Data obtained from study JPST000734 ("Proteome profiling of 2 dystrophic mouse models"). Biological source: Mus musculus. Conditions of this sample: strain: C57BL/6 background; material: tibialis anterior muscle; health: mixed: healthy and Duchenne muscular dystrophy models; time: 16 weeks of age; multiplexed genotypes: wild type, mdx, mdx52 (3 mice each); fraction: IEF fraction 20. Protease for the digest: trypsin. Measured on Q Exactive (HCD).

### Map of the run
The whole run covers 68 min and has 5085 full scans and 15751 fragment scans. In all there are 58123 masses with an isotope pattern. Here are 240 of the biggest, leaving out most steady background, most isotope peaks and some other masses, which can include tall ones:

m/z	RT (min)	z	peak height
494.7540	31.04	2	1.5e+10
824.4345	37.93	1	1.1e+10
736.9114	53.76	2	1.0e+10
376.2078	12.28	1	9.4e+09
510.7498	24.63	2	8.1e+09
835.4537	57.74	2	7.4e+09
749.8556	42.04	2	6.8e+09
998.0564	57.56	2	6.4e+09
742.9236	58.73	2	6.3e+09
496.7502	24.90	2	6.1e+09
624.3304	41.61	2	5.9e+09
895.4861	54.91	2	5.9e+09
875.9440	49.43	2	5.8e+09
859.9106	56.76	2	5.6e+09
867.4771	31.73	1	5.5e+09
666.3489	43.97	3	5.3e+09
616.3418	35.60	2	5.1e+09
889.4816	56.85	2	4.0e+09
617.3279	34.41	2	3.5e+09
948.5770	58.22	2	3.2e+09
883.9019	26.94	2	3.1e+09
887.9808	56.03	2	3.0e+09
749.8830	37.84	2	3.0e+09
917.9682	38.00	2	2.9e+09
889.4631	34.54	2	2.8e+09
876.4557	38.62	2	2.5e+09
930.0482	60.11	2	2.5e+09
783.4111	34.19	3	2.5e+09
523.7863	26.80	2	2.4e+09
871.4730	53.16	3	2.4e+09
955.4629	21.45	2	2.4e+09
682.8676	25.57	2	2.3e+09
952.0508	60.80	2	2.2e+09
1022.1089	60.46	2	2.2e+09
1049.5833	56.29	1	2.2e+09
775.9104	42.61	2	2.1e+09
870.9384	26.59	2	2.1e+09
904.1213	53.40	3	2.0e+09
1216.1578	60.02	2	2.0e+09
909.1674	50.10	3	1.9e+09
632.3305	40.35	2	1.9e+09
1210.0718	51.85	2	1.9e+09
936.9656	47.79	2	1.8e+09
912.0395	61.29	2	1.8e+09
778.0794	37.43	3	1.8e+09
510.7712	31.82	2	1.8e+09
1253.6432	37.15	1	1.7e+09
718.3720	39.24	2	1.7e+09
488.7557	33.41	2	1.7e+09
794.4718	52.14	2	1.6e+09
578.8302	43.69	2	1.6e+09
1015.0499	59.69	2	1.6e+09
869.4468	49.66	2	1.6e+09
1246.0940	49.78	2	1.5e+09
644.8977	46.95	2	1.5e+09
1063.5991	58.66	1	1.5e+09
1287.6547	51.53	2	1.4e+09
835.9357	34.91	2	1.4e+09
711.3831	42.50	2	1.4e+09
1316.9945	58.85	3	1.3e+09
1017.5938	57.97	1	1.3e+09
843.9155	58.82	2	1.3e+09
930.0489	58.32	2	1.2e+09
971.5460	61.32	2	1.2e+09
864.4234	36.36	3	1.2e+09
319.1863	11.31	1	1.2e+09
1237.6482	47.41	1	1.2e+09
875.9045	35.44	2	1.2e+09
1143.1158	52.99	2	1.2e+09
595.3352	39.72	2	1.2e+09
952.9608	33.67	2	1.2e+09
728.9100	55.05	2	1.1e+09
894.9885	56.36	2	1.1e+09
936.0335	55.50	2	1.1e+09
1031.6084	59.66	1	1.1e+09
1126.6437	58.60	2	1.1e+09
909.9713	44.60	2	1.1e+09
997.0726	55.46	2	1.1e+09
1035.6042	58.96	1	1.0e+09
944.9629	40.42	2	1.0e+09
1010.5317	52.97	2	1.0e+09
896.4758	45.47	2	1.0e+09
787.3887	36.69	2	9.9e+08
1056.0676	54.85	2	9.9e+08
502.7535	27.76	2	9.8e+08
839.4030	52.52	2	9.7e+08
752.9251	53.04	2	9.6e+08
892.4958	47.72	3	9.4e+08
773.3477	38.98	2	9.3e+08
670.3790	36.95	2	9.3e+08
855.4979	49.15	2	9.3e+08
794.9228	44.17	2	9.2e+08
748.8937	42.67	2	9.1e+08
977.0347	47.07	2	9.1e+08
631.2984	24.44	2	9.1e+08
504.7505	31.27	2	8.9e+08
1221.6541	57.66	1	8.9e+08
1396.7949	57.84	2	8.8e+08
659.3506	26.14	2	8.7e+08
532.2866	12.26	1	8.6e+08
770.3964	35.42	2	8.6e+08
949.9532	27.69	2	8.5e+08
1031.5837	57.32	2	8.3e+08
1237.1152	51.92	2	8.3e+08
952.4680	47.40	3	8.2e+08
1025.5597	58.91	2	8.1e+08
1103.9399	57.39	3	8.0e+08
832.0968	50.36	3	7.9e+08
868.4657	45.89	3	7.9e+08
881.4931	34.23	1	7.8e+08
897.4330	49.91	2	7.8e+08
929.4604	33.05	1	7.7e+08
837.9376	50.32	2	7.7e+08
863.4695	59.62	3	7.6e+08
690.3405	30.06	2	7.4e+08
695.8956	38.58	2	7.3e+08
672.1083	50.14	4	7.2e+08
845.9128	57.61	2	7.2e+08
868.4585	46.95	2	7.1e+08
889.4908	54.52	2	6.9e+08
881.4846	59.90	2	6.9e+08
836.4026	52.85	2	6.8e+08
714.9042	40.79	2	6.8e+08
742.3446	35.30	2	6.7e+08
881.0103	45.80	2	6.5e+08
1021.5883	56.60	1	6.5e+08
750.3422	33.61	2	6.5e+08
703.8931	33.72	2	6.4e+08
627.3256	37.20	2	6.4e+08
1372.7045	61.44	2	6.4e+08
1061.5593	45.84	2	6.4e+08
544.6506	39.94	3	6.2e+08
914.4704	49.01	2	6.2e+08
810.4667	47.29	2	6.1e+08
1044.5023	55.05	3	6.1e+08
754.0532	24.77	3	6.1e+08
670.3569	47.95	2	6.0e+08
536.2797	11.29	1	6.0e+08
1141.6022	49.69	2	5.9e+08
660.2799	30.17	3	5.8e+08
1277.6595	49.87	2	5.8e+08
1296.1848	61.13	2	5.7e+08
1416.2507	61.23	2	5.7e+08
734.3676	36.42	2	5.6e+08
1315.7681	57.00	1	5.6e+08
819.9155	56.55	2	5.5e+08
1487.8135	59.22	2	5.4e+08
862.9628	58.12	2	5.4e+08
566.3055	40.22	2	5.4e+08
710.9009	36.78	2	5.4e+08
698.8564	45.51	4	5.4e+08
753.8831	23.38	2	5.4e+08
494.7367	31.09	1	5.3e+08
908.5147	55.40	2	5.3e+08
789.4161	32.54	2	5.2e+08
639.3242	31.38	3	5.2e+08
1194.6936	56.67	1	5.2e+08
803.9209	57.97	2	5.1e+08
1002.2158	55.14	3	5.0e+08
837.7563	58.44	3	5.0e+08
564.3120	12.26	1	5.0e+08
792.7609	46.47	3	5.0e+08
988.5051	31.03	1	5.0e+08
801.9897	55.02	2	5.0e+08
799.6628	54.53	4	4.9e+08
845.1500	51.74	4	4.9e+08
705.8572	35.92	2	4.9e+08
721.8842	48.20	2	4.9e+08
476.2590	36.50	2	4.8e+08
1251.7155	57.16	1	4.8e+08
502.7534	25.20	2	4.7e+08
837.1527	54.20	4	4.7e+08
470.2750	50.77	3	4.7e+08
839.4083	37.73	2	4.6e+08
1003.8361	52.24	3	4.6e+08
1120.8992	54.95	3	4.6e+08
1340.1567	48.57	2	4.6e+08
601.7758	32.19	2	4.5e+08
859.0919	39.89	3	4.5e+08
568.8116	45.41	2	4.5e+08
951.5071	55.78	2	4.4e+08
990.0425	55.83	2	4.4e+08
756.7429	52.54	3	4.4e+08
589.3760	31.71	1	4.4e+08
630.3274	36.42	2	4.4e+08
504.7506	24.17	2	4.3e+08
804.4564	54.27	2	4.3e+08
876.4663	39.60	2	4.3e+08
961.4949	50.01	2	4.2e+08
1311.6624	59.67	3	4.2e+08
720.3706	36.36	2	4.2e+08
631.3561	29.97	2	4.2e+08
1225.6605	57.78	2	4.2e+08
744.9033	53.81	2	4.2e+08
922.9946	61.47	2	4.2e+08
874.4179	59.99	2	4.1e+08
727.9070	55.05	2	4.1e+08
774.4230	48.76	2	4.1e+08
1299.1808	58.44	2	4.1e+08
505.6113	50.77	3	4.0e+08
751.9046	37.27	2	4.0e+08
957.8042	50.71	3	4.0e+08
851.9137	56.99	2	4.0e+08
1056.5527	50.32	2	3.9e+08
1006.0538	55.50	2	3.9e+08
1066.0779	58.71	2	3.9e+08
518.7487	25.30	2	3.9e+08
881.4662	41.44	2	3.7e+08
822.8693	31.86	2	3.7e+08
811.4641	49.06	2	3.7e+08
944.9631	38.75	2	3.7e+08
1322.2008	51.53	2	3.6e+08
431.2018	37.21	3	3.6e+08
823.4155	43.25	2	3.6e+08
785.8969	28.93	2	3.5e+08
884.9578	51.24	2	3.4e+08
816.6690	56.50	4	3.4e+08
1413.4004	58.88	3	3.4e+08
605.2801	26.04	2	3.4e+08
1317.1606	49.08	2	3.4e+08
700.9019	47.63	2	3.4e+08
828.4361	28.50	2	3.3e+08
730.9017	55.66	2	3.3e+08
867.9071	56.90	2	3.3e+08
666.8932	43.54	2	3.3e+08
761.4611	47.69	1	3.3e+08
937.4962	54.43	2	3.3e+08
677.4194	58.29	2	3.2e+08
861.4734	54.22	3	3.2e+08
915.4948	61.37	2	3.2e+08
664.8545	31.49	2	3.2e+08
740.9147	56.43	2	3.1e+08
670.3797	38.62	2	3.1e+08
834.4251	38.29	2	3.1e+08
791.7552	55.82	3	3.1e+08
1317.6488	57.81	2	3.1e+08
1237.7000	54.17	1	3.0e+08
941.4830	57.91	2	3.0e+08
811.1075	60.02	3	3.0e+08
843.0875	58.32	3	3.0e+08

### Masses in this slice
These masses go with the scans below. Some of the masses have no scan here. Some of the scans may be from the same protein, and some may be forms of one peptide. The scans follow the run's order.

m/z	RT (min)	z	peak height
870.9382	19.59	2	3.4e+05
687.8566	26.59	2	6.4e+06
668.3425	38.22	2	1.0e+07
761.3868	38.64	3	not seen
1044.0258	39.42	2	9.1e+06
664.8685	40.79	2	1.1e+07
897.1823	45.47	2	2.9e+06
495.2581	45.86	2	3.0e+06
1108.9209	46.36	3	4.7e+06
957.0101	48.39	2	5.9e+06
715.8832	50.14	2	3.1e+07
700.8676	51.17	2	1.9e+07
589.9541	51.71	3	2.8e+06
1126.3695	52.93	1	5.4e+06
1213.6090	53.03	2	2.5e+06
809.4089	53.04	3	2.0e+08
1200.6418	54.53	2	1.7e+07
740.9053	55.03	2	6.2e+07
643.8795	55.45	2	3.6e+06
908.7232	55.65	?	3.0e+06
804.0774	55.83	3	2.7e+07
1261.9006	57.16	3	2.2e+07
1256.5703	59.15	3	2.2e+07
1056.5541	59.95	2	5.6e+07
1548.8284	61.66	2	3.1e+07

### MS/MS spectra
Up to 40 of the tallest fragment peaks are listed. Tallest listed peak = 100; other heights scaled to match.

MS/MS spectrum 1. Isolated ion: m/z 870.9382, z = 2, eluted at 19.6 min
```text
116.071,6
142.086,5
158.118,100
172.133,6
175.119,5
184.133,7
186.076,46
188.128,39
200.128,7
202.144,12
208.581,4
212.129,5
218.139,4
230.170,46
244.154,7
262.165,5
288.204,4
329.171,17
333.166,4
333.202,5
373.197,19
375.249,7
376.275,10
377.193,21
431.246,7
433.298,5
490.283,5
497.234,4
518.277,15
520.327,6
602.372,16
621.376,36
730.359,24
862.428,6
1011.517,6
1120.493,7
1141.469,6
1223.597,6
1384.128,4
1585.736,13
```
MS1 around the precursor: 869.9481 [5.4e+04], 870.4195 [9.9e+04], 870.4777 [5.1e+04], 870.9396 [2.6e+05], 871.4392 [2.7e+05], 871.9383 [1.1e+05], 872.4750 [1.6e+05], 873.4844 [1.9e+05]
Top hit: (+229.16)-SNSPDSSTDTSGK(+229.16)
Probability: 0.99
Close rivals: none
Protein: Poly(A) RNA polymerase, mitochondrial (Mtpap, Q9D0D3)
What each peak is:
376.275: y(1)
433.298: y(2)
520.327: y(3)
621.376: y(4)
1011.517: y(8)
1223.597: y(10)
431.246: b(2)
518.277: b(3)
730.359: b(5)
1120.493: b(9)
490.283: a(3)
862.428: prec-NH3^2
230.170: intact tag

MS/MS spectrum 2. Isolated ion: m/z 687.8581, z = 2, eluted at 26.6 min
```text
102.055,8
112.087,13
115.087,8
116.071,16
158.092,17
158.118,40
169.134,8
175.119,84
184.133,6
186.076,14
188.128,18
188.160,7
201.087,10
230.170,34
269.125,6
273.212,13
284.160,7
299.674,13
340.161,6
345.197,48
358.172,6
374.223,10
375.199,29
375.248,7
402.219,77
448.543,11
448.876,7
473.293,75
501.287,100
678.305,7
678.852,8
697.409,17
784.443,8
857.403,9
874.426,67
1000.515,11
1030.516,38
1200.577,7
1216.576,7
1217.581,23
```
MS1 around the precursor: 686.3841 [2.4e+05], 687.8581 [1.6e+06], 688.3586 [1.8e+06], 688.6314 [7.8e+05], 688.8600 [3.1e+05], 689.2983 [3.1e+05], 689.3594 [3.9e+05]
Top hit: (+229.16)-DGVPVSSEAER
Probability: 0.99
Close rivals: none
Protein: Endoplasmic reticulum-Golgi intermediate compartment protein 3 (Ergic3, Q9CQE7)
What each peak is:
175.119: y(1)
375.199: y(3)
678.305: y(6)
874.426: y(8)
1030.516: y(10)
345.197: b(1)
402.219: b(2)
501.287: b(3)
697.409: b(5)
784.443: b(6)
1000.515: b(8)
158.092: y(1)-NH3
358.172: y(3)-NH3
857.403: y(8)-NH3
374.223: a(2)
473.293: a(3)
678.852: prec-H2O^2
201.087: int EA
284.160: int PVS
102.055: imm. E
112.087: imm. R-NH3
230.170: intact tag

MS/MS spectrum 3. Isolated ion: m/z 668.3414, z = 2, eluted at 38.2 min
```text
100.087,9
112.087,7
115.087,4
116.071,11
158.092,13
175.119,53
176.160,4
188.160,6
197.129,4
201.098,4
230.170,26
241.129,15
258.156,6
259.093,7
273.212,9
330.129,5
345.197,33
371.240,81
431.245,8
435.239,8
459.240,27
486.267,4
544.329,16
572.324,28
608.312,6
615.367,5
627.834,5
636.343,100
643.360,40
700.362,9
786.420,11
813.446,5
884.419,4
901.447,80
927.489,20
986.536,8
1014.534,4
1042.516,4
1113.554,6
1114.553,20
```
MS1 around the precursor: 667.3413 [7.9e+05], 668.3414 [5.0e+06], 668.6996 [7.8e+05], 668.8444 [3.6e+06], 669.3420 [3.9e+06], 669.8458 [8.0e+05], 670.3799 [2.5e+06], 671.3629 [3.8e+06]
Top hit: (+229.16)-DNLAE(+14.02)DIM(+15.99)R
Probability: 0.90
Close rivals: none
Protein: Vimentin (Vim, P20152)
What each peak is:
175.119: y(1)
435.239: y(3)
345.197: b(1)
459.240: b(2)
572.324: b(3)
643.360: b(4)
786.420: b(5)
901.447: b(6)
1014.534: b(7)
158.092: y(1)-NH3
258.156: y(2)-CH4SO
371.240: y(3)-CH4SO
486.267: y(4)-CH4SO
700.362: y(6)-CH4SO
813.446: y(7)-CH4SO
927.489: y(8)-CH4SO
884.419: b(6)-NH3
431.245: a(2)
544.329: a(3)
615.367: a(4)
986.536: a(7)
636.343: prec-CH4SO^2
259.093: int E(+14.02)D
330.129: int AE(+14.02)D
112.087: imm. R-NH3
230.170: intact tag

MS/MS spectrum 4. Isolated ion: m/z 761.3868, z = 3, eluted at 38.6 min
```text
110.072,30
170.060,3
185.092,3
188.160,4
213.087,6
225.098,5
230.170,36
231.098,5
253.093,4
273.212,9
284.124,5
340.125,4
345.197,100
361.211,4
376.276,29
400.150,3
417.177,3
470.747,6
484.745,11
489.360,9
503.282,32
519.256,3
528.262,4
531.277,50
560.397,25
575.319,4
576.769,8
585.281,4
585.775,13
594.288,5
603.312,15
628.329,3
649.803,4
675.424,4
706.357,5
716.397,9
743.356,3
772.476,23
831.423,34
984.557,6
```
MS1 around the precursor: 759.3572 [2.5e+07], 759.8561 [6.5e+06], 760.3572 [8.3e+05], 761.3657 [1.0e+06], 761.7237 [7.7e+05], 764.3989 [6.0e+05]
Top hit: (+229.16)-MNGALDHSDQPDPDAIK(+229.16)
Probability: 0.99
Close rivals: none
Protein: CUGBP Elav-like family member 2 (Celf2, Q9Z0H4)
What each peak is:
376.276: y(1)
489.360: y(2)
560.397: y(3)
675.424: y(4)
772.476: y(5)
984.557: y(7)
361.211: b(1)
603.312: b(4)
716.397: b(5)
831.423: b(6)
484.745: b(7)^2
528.262: b(8)^2
585.775: b(9)^2
649.803: b(10)^2
519.256: b(8)-H2O^2
576.769: b(9)-H2O^2
575.319: a(4)
185.092: int PD-CO
213.087: int PD
225.098: int HS
253.093: int DH
284.124: int PDA
340.125: int DHS
110.072: imm. H
230.170: intact tag

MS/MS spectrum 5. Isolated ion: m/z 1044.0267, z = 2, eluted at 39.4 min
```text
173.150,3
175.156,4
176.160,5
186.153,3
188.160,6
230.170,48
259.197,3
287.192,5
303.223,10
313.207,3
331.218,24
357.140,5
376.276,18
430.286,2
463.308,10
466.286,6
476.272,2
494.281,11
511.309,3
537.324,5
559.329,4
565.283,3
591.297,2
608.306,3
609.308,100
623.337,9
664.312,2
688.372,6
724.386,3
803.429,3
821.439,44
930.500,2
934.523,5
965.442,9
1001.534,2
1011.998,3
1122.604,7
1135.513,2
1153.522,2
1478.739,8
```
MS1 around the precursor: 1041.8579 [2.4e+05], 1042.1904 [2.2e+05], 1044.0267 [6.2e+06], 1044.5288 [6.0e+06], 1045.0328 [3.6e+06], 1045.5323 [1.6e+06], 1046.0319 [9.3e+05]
Top hit: (+229.16)-TYDPSGDSTLPTC(+57.02)SK(+229.16)
Probability: 0.99
Close rivals: none
Protein: Nucleolar protein 58 (Nop58, Q6DFW4)
What each peak is:
376.276: y(1)
463.308: y(2)
623.337: y(3)
724.386: y(4)
821.439: y(5)
934.523: y(6)
1122.604: y(8)
1478.739: y(12)
331.218: b(1)
494.281: b(2)
609.308: b(3)
965.442: b(7)
1153.522: b(9)
803.429: y(5)-H2O
476.272: b(2)-H2O
591.297: b(3)-H2O
1135.513: b(9)-H2O
303.223: a(1)
466.286: a(2)
357.140: int DPSG
230.170: intact tag

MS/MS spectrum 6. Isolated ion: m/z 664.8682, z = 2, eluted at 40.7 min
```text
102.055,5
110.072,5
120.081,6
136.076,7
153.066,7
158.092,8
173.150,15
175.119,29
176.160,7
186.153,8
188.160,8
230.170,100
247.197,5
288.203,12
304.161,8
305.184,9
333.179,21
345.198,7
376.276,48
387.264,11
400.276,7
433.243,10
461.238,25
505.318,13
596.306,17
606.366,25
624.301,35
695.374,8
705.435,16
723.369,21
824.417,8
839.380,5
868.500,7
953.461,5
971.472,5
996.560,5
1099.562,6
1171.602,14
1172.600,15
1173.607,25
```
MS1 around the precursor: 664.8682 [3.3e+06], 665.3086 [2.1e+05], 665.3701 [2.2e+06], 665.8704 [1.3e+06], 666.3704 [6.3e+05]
Top hit: (+229.16)-CQYVTEK(+229.16)
Probability: 0.99
Close rivals: none
Protein: Fructose-bisphosphate aldolase A (Aldoa, P05064) (or a close relative)
What each peak is:
376.276: y(1)
505.318: y(2)
606.366: y(3)
705.435: y(4)
868.500: y(5)
996.560: y(6)
333.179: b(1)
461.238: b(2)
624.301: b(3)
723.369: b(4)
824.417: b(5)
953.461: b(6)
305.184: a(1)
433.243: a(2)
596.306: a(3)
695.374: a(4)
102.055: imm. E
136.076: imm. Y
230.170: intact tag

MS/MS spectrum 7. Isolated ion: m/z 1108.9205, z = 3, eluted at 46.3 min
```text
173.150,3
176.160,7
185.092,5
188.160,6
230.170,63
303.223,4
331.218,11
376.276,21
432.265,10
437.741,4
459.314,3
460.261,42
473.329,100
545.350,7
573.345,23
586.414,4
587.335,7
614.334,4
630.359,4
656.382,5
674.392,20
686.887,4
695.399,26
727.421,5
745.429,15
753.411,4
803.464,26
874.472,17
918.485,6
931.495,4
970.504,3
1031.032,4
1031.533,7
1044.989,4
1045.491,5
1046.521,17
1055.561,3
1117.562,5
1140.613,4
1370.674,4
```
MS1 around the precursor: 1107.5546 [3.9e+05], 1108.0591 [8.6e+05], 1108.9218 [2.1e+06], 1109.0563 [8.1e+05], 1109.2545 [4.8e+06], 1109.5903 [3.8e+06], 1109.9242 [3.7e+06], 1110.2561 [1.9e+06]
Top hit: (+229.16)-TEITAEGNASTTTTVIDNK(+229.16)N(+0.98)GC(+57.02)IPK(+229.16) picked at isotope +1
Probability: 0.45
Close rivals: (+229.16)-TEITAEGN(+0.98)ASTTTTVIDNK(+229.16)NGC(+57.02)IPK(+229.16) picked at isotope +1 (prob. 0.45)
Protein: Triadin (Trdn, E9Q9K5)
What each peak is for the first candidate:
376.276: y(1)
473.329: y(2)
586.414: y(3)
803.464: y(5)
918.485: y(6)
695.399: y(8)^2
331.218: b(1)
460.261: b(2)
573.345: b(3)
674.392: b(4)
745.429: b(5)
874.472: b(6)
931.495: b(7)
686.887: y(8)-NH3^2
656.382: b(4)-H2O
727.421: b(5)-H2O
303.223: a(1)
432.265: a(2)
545.350: a(3)
587.335: int DNK(+229.16)
230.170: intact tag

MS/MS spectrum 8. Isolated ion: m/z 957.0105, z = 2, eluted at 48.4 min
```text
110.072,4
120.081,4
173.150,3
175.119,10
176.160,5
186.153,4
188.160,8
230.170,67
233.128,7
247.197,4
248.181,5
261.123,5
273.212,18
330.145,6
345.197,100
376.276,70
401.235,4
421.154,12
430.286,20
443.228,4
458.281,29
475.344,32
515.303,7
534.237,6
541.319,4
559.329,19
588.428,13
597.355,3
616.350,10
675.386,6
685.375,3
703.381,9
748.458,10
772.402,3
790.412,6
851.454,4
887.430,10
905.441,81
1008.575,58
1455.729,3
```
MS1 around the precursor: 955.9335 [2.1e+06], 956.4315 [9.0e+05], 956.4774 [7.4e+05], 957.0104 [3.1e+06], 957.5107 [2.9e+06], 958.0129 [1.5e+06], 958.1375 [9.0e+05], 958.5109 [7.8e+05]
Top hit: (+229.16)-DITGSSDPYC(+57.02)IVK(+229.16)
Probability: 0.99
Close rivals: none
Protein: Ras GTPase-activating protein 4 (Rasa4, Q6PFQ7)
What each peak is:
376.276: y(1)
475.344: y(2)
588.428: y(3)
748.458: y(4)
1008.575: y(6)
1455.729: y(11)
345.197: b(1)
458.281: b(2)
559.329: b(3)
616.350: b(4)
703.381: b(5)
790.412: b(6)
905.441: b(7)
541.319: b(3)-H2O
685.375: b(5)-H2O
772.402: b(6)-H2O
887.430: b(7)-H2O
430.286: a(2)
675.386: a(5)
233.128: int PY-CO
261.123: int PY
421.154: int PYC(+57.02)
534.237: int PYC(+57.02)I
230.170: intact tag

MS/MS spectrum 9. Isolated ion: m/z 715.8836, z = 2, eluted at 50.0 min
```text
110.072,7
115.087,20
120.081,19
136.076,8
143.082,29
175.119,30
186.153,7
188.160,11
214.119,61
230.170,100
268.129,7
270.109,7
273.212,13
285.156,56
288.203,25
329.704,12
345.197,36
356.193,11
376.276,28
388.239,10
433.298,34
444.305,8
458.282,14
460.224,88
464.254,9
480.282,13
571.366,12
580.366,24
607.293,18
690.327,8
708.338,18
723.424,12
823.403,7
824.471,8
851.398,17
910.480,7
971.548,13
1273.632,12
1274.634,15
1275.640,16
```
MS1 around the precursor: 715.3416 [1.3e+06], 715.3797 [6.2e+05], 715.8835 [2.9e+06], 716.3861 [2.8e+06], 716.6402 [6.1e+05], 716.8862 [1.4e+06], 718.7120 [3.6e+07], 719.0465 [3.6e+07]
Top hit: (+229.16)-DDFTE(+14.02)FGK(+229.16)
Probability: 0.90
Close rivals: none
Protein: Eukaryotic translation initiation factor 3 subunit J-A (Eif3j1, Q3UGC7) (or a close relative)
What each peak is:
376.276: y(1)
433.298: y(2)
580.366: y(3)
723.424: y(4)
824.471: y(5)
971.548: y(6)
345.197: b(1)
460.224: b(2)
607.293: b(3)
708.338: b(4)
851.398: b(5)
690.327: b(4)-H2O
823.403: a(5)
120.081: imm. F
230.170: intact tag

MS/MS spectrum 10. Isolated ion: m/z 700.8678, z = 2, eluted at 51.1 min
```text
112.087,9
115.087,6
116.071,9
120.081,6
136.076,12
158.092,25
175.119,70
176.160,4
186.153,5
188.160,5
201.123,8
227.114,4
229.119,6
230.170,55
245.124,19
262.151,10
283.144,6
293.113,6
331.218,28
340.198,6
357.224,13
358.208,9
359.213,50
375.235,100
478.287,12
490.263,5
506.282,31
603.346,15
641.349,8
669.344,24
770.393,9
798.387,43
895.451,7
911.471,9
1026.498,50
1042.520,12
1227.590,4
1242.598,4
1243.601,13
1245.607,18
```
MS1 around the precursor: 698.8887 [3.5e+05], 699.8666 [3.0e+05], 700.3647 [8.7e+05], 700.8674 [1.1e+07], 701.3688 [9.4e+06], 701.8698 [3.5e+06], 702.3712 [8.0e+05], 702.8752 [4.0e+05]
Top hit: (+229.16)-EFYELDLSR
Probability: 0.99
Close rivals: none
Protein: MAD2L1-binding protein (Mad2l1bp, Q9DCX1)
What each peak is:
175.119: y(1)
262.151: y(2)
375.235: y(3)
490.263: y(4)
603.346: y(5)
895.451: y(7)
1042.520: y(8)
359.213: b(1)
506.282: b(2)
669.344: b(3)
798.387: b(4)
911.471: b(5)
1026.498: b(6)
158.092: y(1)-NH3
245.124: y(2)-NH3
357.224: y(3)-H2O
358.208: y(3)-NH3
331.218: a(1)
478.287: a(2)
641.349: a(3)
770.393: a(4)
201.123: int LS
229.119: int LD
293.113: int YE
112.087: imm. R-NH3
120.081: imm. F
136.076: imm. Y
230.170: intact tag

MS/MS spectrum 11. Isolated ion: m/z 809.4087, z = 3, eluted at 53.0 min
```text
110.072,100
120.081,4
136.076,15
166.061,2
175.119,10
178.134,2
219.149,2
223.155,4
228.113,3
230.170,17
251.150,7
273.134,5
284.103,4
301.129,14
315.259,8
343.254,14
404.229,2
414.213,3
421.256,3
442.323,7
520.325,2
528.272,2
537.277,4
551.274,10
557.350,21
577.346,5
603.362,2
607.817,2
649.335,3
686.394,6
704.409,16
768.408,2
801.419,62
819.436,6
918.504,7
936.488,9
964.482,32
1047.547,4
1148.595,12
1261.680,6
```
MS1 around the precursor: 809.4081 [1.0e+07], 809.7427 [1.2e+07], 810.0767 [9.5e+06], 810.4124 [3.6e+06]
Top hit: (+229.16)-IVDEDYHLTEVDTM(+15.99)VFVR
Probability: 0.99
Close rivals: none
Protein: Myosin light chain kinase 2, skeletal/cardiac muscle (Mylk2, Q8VCR8)
What each peak is:
175.119: y(1)
421.256: y(3)
520.325: y(4)
768.408: y(6)
343.254: b(1)
442.323: b(2)
557.350: b(3)
686.394: b(4)
801.419: b(5)
964.482: b(6)
551.274: b(7)^2
607.817: b(8)^2
404.229: y(3)-NH3
603.362: y(5)-CH4SO
704.409: y(6)-CH4SO
819.436: y(7)-CH4SO
918.504: y(8)-CH4SO
1047.547: y(9)-CH4SO
1148.595: y(10)-CH4SO
1261.680: y(11)-CH4SO
649.335: b(9)-H2O^2
315.259: a(1)
936.488: a(6)
223.155: int HL-CO
251.150: int HL
273.134: int YH-CO
301.129: int YH
414.213: int YHL
110.072: imm. H
120.081: imm. F
136.076: imm. Y
230.170: intact tag

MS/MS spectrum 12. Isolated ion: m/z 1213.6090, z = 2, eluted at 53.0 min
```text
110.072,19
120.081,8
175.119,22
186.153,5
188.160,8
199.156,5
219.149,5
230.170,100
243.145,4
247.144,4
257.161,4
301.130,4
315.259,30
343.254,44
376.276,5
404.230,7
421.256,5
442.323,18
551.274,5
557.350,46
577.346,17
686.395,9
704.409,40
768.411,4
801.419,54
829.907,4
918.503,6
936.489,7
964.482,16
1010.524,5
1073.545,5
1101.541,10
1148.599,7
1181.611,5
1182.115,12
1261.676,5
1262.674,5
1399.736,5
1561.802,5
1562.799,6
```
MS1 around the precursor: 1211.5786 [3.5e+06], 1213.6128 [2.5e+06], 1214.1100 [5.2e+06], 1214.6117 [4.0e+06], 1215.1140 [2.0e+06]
Same neutral mass as scan 11, in a different charge state and at about the same time. The peaks in common include scan 11's b(2), b(3), b(4), b(5), b(6), y(1), y(3) and y(6).
Top hit: (+229.16)-IVDEDYHLTEVDTM(+15.99)VFVR
Probability: 0.99
Close rivals: none
Protein: Myosin light chain kinase 2, skeletal/cardiac muscle (Mylk2, Q8VCR8)
What each peak is:
175.119: y(1)
421.256: y(3)
768.411: y(6)
343.254: b(1)
442.323: b(2)
557.350: b(3)
686.395: b(4)
801.419: b(5)
964.482: b(6)
1101.541: b(7)
829.907: b(12)^2
257.161: y(2)-NH3
404.230: y(3)-NH3
704.409: y(6)-CH4SO
918.503: y(8)-CH4SO
1148.599: y(10)-CH4SO
1261.676: y(11)-CH4SO
1561.802: y(13)-CH4SO
315.259: a(1)
936.489: a(6)
1073.545: a(7)
1181.611: prec-CH4SO^2
219.149: int VF-CO
247.144: int VF
301.130: int YH
110.072: imm. H
120.081: imm. F
230.170: intact tag
1182.115: prec-CH4SO^2 13C
1262.674: y(11)-CH4SO 13C
1562.799: y(13)-CH4SO 13C

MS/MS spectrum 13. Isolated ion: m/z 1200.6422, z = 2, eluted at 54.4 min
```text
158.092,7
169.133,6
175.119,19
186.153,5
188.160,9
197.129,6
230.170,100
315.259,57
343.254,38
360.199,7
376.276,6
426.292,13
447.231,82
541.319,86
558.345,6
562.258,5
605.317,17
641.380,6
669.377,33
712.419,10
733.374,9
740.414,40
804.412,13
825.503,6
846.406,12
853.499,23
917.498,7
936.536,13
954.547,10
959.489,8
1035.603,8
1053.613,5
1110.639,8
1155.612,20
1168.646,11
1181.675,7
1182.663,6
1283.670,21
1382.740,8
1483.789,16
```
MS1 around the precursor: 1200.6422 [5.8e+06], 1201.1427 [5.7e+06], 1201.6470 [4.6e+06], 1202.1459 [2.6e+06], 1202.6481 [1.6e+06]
Top hit: (+229.16)-IM(+15.99)DQAITVGAPVIGLNDSGGAR
Probability: 0.99
Close rivals: none
Protein: Propionyl-CoA carboxylase beta chain, mitochondrial (Pccb, Q99MN9)
What each peak is:
175.119: y(1)
360.199: y(4)
447.231: y(5)
562.258: y(6)
846.406: y(9)
959.489: y(10)
1155.612: y(12)
1283.670: y(14)
1382.740: y(15)
1483.789: y(16)
343.254: b(1)
605.317: b(3)
733.374: b(4)
804.412: b(5)
917.498: b(6)
158.092: y(1)-NH3
426.292: b(2)-CH4SO
541.319: b(3)-CH4SO
669.377: b(4)-CH4SO
740.414: b(5)-CH4SO
853.499: b(6)-CH4SO
954.547: b(7)-CH4SO
1053.613: b(8)-CH4SO
1110.639: b(9)-CH4SO
1181.675: b(10)-CH4SO
315.259: a(1)
1168.646: prec-CH4SO^2
169.133: int PV-CO
197.129: int PV
230.170: intact tag

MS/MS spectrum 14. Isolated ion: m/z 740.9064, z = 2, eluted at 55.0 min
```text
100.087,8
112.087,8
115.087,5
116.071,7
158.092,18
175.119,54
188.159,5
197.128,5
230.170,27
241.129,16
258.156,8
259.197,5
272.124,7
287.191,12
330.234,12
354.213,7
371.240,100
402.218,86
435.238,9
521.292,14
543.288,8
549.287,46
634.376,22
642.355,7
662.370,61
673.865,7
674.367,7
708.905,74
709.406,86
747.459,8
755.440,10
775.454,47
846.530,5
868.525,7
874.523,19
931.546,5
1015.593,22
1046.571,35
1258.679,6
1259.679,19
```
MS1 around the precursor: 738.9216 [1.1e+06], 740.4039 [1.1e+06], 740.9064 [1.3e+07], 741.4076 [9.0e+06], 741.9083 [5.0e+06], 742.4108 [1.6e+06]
Top hit: (+229.16)-GDFILVGDLM(+15.99)R
Probability: 0.99
Close rivals: none
Protein: DNA damage-binding protein 1 (Ddb1, Q3U1J4)
What each peak is:
175.119: y(1)
435.238: y(3)
287.191: b(1)
402.218: b(2)
549.287: b(3)
662.370: b(4)
775.454: b(5)
874.523: b(6)
931.546: b(7)
1046.571: b(8)
158.092: y(1)-NH3
258.156: y(2)-CH4SO
371.240: y(3)-CH4SO
543.288: y(5)-CH4SO
642.355: y(6)-CH4SO
755.440: y(7)-CH4SO
868.525: y(8)-CH4SO
1015.593: y(9)-CH4SO
259.197: a(1)
521.292: a(3)
634.376: a(4)
747.459: a(5)
846.530: a(6)
708.905: prec-CH4SO^2
272.124: int VGD
112.087: imm. R-NH3
230.170: intact tag
709.406: prec-CH4SO^2 13C

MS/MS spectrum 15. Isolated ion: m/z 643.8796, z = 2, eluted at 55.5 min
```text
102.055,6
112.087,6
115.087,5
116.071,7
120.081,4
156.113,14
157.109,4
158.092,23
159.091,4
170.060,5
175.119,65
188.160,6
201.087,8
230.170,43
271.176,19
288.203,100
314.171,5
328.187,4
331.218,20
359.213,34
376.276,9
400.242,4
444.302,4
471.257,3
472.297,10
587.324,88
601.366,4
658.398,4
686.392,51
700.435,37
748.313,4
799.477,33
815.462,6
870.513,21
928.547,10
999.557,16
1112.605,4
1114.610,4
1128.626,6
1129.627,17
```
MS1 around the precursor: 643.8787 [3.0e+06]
Top hit: (+229.16)-ELDVLAELR
Probability: 0.99
Close rivals: none
Protein: Golgb1 protein (Golgb1, B2RWW2)
What each peak is:
175.119: y(1)
288.203: y(2)
601.366: y(5)
700.435: y(6)
815.462: y(7)
928.547: y(8)
359.213: b(1)
472.297: b(2)
587.324: b(3)
686.392: b(4)
799.477: b(5)
870.513: b(6)
999.557: b(7)
157.109: y(1)-H2O
158.092: y(1)-NH3
271.176: y(2)-NH3
471.257: y(4)-NH3
331.218: a(1)
444.302: a(2)
658.398: a(4)
201.087: int AE
314.171: int LAE
328.187: int LDV
102.055: imm. E
112.087: imm. R-NH3
230.170: intact tag

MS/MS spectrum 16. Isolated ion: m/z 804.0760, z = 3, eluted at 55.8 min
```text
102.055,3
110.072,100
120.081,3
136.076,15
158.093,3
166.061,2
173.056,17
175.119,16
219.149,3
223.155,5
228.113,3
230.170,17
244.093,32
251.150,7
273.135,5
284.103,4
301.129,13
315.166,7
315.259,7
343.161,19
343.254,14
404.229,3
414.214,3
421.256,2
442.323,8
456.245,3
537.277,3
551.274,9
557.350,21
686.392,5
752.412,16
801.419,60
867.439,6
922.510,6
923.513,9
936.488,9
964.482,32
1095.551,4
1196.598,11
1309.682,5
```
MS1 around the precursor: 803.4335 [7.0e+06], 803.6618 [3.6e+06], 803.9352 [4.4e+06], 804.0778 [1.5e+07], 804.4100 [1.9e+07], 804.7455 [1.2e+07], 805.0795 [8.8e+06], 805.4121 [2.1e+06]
Against scan 12, the neutral mass is about 16.00 Da lighter. The peaks in common include scan 12's b(1), b(2), b(3), b(4), b(5), b(6), y(1) and y(3). Moved by the same mass: scan 12's y(6) to 752.412.
Top hit: (+229.16)-IVDEDYHLTEVDTMVFVR
Probability: 0.99
Close rivals: none
Protein: Myosin light chain kinase 2, skeletal/cardiac muscle (Mylk2, Q8VCR8)
What each peak is:
175.119: y(1)
421.256: y(3)
752.412: y(6)
867.439: y(7)
1095.551: y(9)
1196.598: y(10)
1309.682: y(11)
343.254: b(1)
442.323: b(2)
557.350: b(3)
686.392: b(4)
801.419: b(5)
964.482: b(6)
551.274: b(7)^2
158.093: y(1)-NH3
404.229: y(3)-NH3
315.259: a(1)
936.488: a(6)
223.155: int HL-CO
251.150: int HL
273.135: int YH-CO
301.129: int YH
414.214: int YHL
102.055: imm. E
110.072: imm. H
120.081: imm. F
136.076: imm. Y
230.170: intact tag

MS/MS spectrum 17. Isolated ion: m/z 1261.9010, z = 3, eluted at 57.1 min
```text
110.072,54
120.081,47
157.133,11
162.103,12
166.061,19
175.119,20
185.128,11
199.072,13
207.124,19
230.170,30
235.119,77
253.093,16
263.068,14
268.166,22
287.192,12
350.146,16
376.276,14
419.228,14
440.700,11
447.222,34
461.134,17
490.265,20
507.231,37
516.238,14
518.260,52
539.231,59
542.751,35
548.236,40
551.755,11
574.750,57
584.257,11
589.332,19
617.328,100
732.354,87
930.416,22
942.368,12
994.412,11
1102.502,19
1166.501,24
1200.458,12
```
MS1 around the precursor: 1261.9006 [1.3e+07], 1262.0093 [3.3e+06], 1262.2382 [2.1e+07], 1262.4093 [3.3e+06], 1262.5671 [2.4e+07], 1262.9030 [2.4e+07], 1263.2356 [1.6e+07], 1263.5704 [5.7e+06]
Top hit: (+229.16)-GC(+57.02)AVDM(+15.99)DTALATFIPHDNGPAAIEEC(+57.02)C(+57.02)NWFR
Probability: 0.90
Close rivals: none
Protein: Glycogen debranching enzyme (Agl, F8VPN4)
What each peak is:
175.119: y(1)
942.368: y(6)
1200.458: y(8)
287.192: b(1)
447.222: b(2)
518.260: b(3)
617.328: b(4)
732.354: b(5)
994.412: b(7)
1166.501: b(9)
930.416: b(7)-CH4SO
1102.502: b(9)-CH4SO
419.228: a(2)
490.265: a(3)
589.332: a(4)
157.133: int AL-CO
185.128: int AL
207.124: int PH-CO
235.119: int PH
253.093: int HD
263.068: int DM(+15.99)
350.146: int PHD
110.072: imm. H
120.081: imm. F
230.170: intact tag

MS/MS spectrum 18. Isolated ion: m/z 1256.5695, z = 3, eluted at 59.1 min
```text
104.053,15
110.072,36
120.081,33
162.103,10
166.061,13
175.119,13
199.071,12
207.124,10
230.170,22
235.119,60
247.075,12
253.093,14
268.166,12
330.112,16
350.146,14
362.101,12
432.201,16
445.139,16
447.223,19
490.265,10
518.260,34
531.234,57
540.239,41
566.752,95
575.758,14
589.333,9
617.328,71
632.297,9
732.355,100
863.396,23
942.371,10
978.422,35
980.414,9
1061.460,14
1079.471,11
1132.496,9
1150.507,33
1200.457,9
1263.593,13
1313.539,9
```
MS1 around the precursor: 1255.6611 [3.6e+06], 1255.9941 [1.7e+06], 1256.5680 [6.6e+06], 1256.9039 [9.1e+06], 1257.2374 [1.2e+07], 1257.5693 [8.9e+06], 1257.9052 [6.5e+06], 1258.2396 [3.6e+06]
Compared with scan 17, this peptide measures about 15.99 Da lighter. Recurring here: that scan's b(2), b(3), b(4), b(5), y(1), y(6) and y(8). Shifted by that mass: scan 17's b(7) to 978.422, b(9) to 1150.507.
Top hit: (+229.16)-GC(+57.02)AVDMDTALATFIPHDNGPAAIEEC(+57.02)C(+57.02)NWFR
Probability: 0.90
Close rivals: none
Protein: Glycogen debranching enzyme (Agl, F8VPN4)
What each peak is:
175.119: y(1)
942.371: y(6)
1200.457: y(8)
1313.539: y(9)
447.223: b(2)
518.260: b(3)
617.328: b(4)
732.355: b(5)
863.396: b(6)
978.422: b(7)
1079.471: b(8)
1150.507: b(9)
1263.593: b(10)
1061.460: b(8)-H2O
1132.496: b(9)-H2O
490.265: a(3)
589.333: a(4)
207.124: int PH-CO
235.119: int PH
247.075: int DM
253.093: int HD
350.146: int PHD
362.101: int DMD
104.053: imm. M
110.072: imm. H
120.081: imm. F
230.170: intact tag

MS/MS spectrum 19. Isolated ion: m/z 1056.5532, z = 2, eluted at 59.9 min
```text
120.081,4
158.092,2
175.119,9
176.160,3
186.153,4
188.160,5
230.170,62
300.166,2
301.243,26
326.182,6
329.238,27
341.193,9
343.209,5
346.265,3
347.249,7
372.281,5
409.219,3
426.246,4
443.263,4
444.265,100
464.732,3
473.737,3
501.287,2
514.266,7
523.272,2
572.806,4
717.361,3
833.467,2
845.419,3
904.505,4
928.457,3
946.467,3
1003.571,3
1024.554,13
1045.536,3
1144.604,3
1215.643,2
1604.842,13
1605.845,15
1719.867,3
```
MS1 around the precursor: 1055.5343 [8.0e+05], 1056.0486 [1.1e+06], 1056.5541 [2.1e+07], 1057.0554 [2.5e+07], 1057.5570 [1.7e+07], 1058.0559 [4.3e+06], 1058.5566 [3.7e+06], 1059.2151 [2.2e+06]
Top hit: (+229.16)-VN(+0.98)GSEQTVVAFFIM(+15.99)PAR
Probability: 0.99
Close rivals: none
Protein: Glycogen [starch] synthase, muscle (Gys1, Q9Z1E4)
What each peak is:
175.119: y(1)
343.209: y(3)
329.238: b(1)
444.265: b(2)
501.287: b(3)
717.361: b(5)
845.419: b(6)
946.467: b(7)
1045.536: b(8)
1144.604: b(9)
1215.643: b(10)
158.092: y(1)-NH3
326.182: y(3)-NH3
426.246: y(4)-CH4SO
833.467: y(7)-CH4SO
904.505: y(8)-CH4SO
1003.571: y(9)-CH4SO
1719.867: y(16)-CH4SO
928.457: b(7)-H2O
1604.842: b(13)-H2O
1605.845: b(13)-NH3
301.243: a(1)
1024.554: prec-CH4SO^2
120.081: imm. F
230.170: intact tag

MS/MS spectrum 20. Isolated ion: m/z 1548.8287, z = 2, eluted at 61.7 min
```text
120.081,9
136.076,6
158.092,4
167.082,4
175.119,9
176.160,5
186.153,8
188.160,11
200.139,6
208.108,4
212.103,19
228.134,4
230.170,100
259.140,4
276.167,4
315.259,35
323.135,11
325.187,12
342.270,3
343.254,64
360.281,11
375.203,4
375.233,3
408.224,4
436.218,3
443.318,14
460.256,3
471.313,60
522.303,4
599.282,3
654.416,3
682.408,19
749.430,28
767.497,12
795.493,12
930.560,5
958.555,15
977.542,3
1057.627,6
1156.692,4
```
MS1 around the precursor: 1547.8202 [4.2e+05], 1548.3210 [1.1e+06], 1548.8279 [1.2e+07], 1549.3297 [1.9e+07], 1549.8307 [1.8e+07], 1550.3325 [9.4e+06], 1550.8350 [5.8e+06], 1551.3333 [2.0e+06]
Top hit: (+229.16)-LQPNLYVVAELFTGSEELDNIFVTR
Probability: 0.99
Close rivals: none
Protein: Glycogen debranching enzyme (Agl, F8VPN4)
What each peak is:
175.119: y(1)
276.167: y(2)
375.233: y(3)
522.303: y(4)
749.430: y(6)
977.542: y(8)
343.254: b(1)
471.313: b(2)
682.408: b(4)
795.493: b(5)
958.555: b(6)
1057.627: b(7)
1156.692: b(8)
158.092: y(1)-NH3
259.140: y(2)-NH3
315.259: a(1)
443.318: a(2)
654.416: a(4)
767.497: a(5)
930.560: a(6)
200.139: int NL-CO
212.103: int PN
228.134: int NL
325.187: int PNL
375.203: int NIF
120.081: imm. F
136.076: imm. Y
230.170: intact tag

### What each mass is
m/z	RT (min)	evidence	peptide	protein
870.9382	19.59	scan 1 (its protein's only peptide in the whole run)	(+229.16)-SNSPDSSTDTSGK(+229.16)	Mtpap (rests on one peptide)
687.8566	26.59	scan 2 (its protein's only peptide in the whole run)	(+229.16)-DGVPVSSEAER	Ergic3 (rests on one peptide)
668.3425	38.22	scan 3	(+229.16)-DNLAE(+14.02)DIM(+15.99)R	Vim
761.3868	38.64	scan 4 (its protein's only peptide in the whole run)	(+229.16)-MNGALDHSDQPDPDAIK(+229.16)	Celf2 (rests on one peptide)
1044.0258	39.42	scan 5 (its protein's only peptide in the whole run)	(+229.16)-TYDPSGDSTLPTC(+57.02)SK(+229.16)	Nop58 (rests on one peptide)
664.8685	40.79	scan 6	(+229.16)-CQYVTEK(+229.16)	Aldoa (or a close relative)
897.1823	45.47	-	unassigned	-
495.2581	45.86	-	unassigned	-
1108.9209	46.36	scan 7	(+229.16)-TEITAEGNASTTTTVIDNK(+229.16)N(+0.98)GC(+57.02)IPK(+229.16) picked at isotope +1 (uncertain)	Trdn
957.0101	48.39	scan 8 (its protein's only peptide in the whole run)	(+229.16)-DITGSSDPYC(+57.02)IVK(+229.16)	Rasa4 (rests on one peptide)
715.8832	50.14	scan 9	(+229.16)-DDFTE(+14.02)FGK(+229.16)	Eif3j1 (or a close relative)
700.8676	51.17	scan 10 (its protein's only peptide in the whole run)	(+229.16)-EFYELDLSR	Mad2l1bp (rests on one peptide)
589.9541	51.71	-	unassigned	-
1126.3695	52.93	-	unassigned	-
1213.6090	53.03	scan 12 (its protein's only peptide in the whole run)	(+229.16)-IVDEDYHLTEVDTM(+15.99)VFVR	Mylk2 (rests on one peptide)
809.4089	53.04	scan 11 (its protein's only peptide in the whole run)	(+229.16)-IVDEDYHLTEVDTM(+15.99)VFVR	Mylk2 (rests on one peptide)
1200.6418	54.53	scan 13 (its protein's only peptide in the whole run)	(+229.16)-IM(+15.99)DQAITVGAPVIGLNDSGGAR	Pccb (rests on one peptide)
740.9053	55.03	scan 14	(+229.16)-GDFILVGDLM(+15.99)R	Ddb1
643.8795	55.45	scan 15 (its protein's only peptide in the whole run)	(+229.16)-ELDVLAELR	Golgb1 (rests on one peptide)
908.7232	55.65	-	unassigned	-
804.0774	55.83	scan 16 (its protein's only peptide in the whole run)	(+229.16)-IVDEDYHLTEVDTMVFVR	Mylk2 (rests on one peptide)
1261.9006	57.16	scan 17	(+229.16)-GC(+57.02)AVDM(+15.99)DTALATFIPHDNGPAAIEEC(+57.02)C(+57.02)NWFR	Agl
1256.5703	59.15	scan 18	(+229.16)-GC(+57.02)AVDMDTALATFIPHDNGPAAIEEC(+57.02)C(+57.02)NWFR	Agl
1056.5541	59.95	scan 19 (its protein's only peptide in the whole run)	(+229.16)-VN(+0.98)GSEQTVVAFFIM(+15.99)PAR	Gys1 (rests on one peptide)
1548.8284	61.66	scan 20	(+229.16)-LQPNLYVVAELFTGSEELDNIFVTR	Agl

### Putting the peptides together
- Scans 17, 18 and 20: 2 peptides of Glycogen debranching enzyme (Agl, F8VPN4). These scans cover residues 345-375 and 546-570 of its 1532 residues.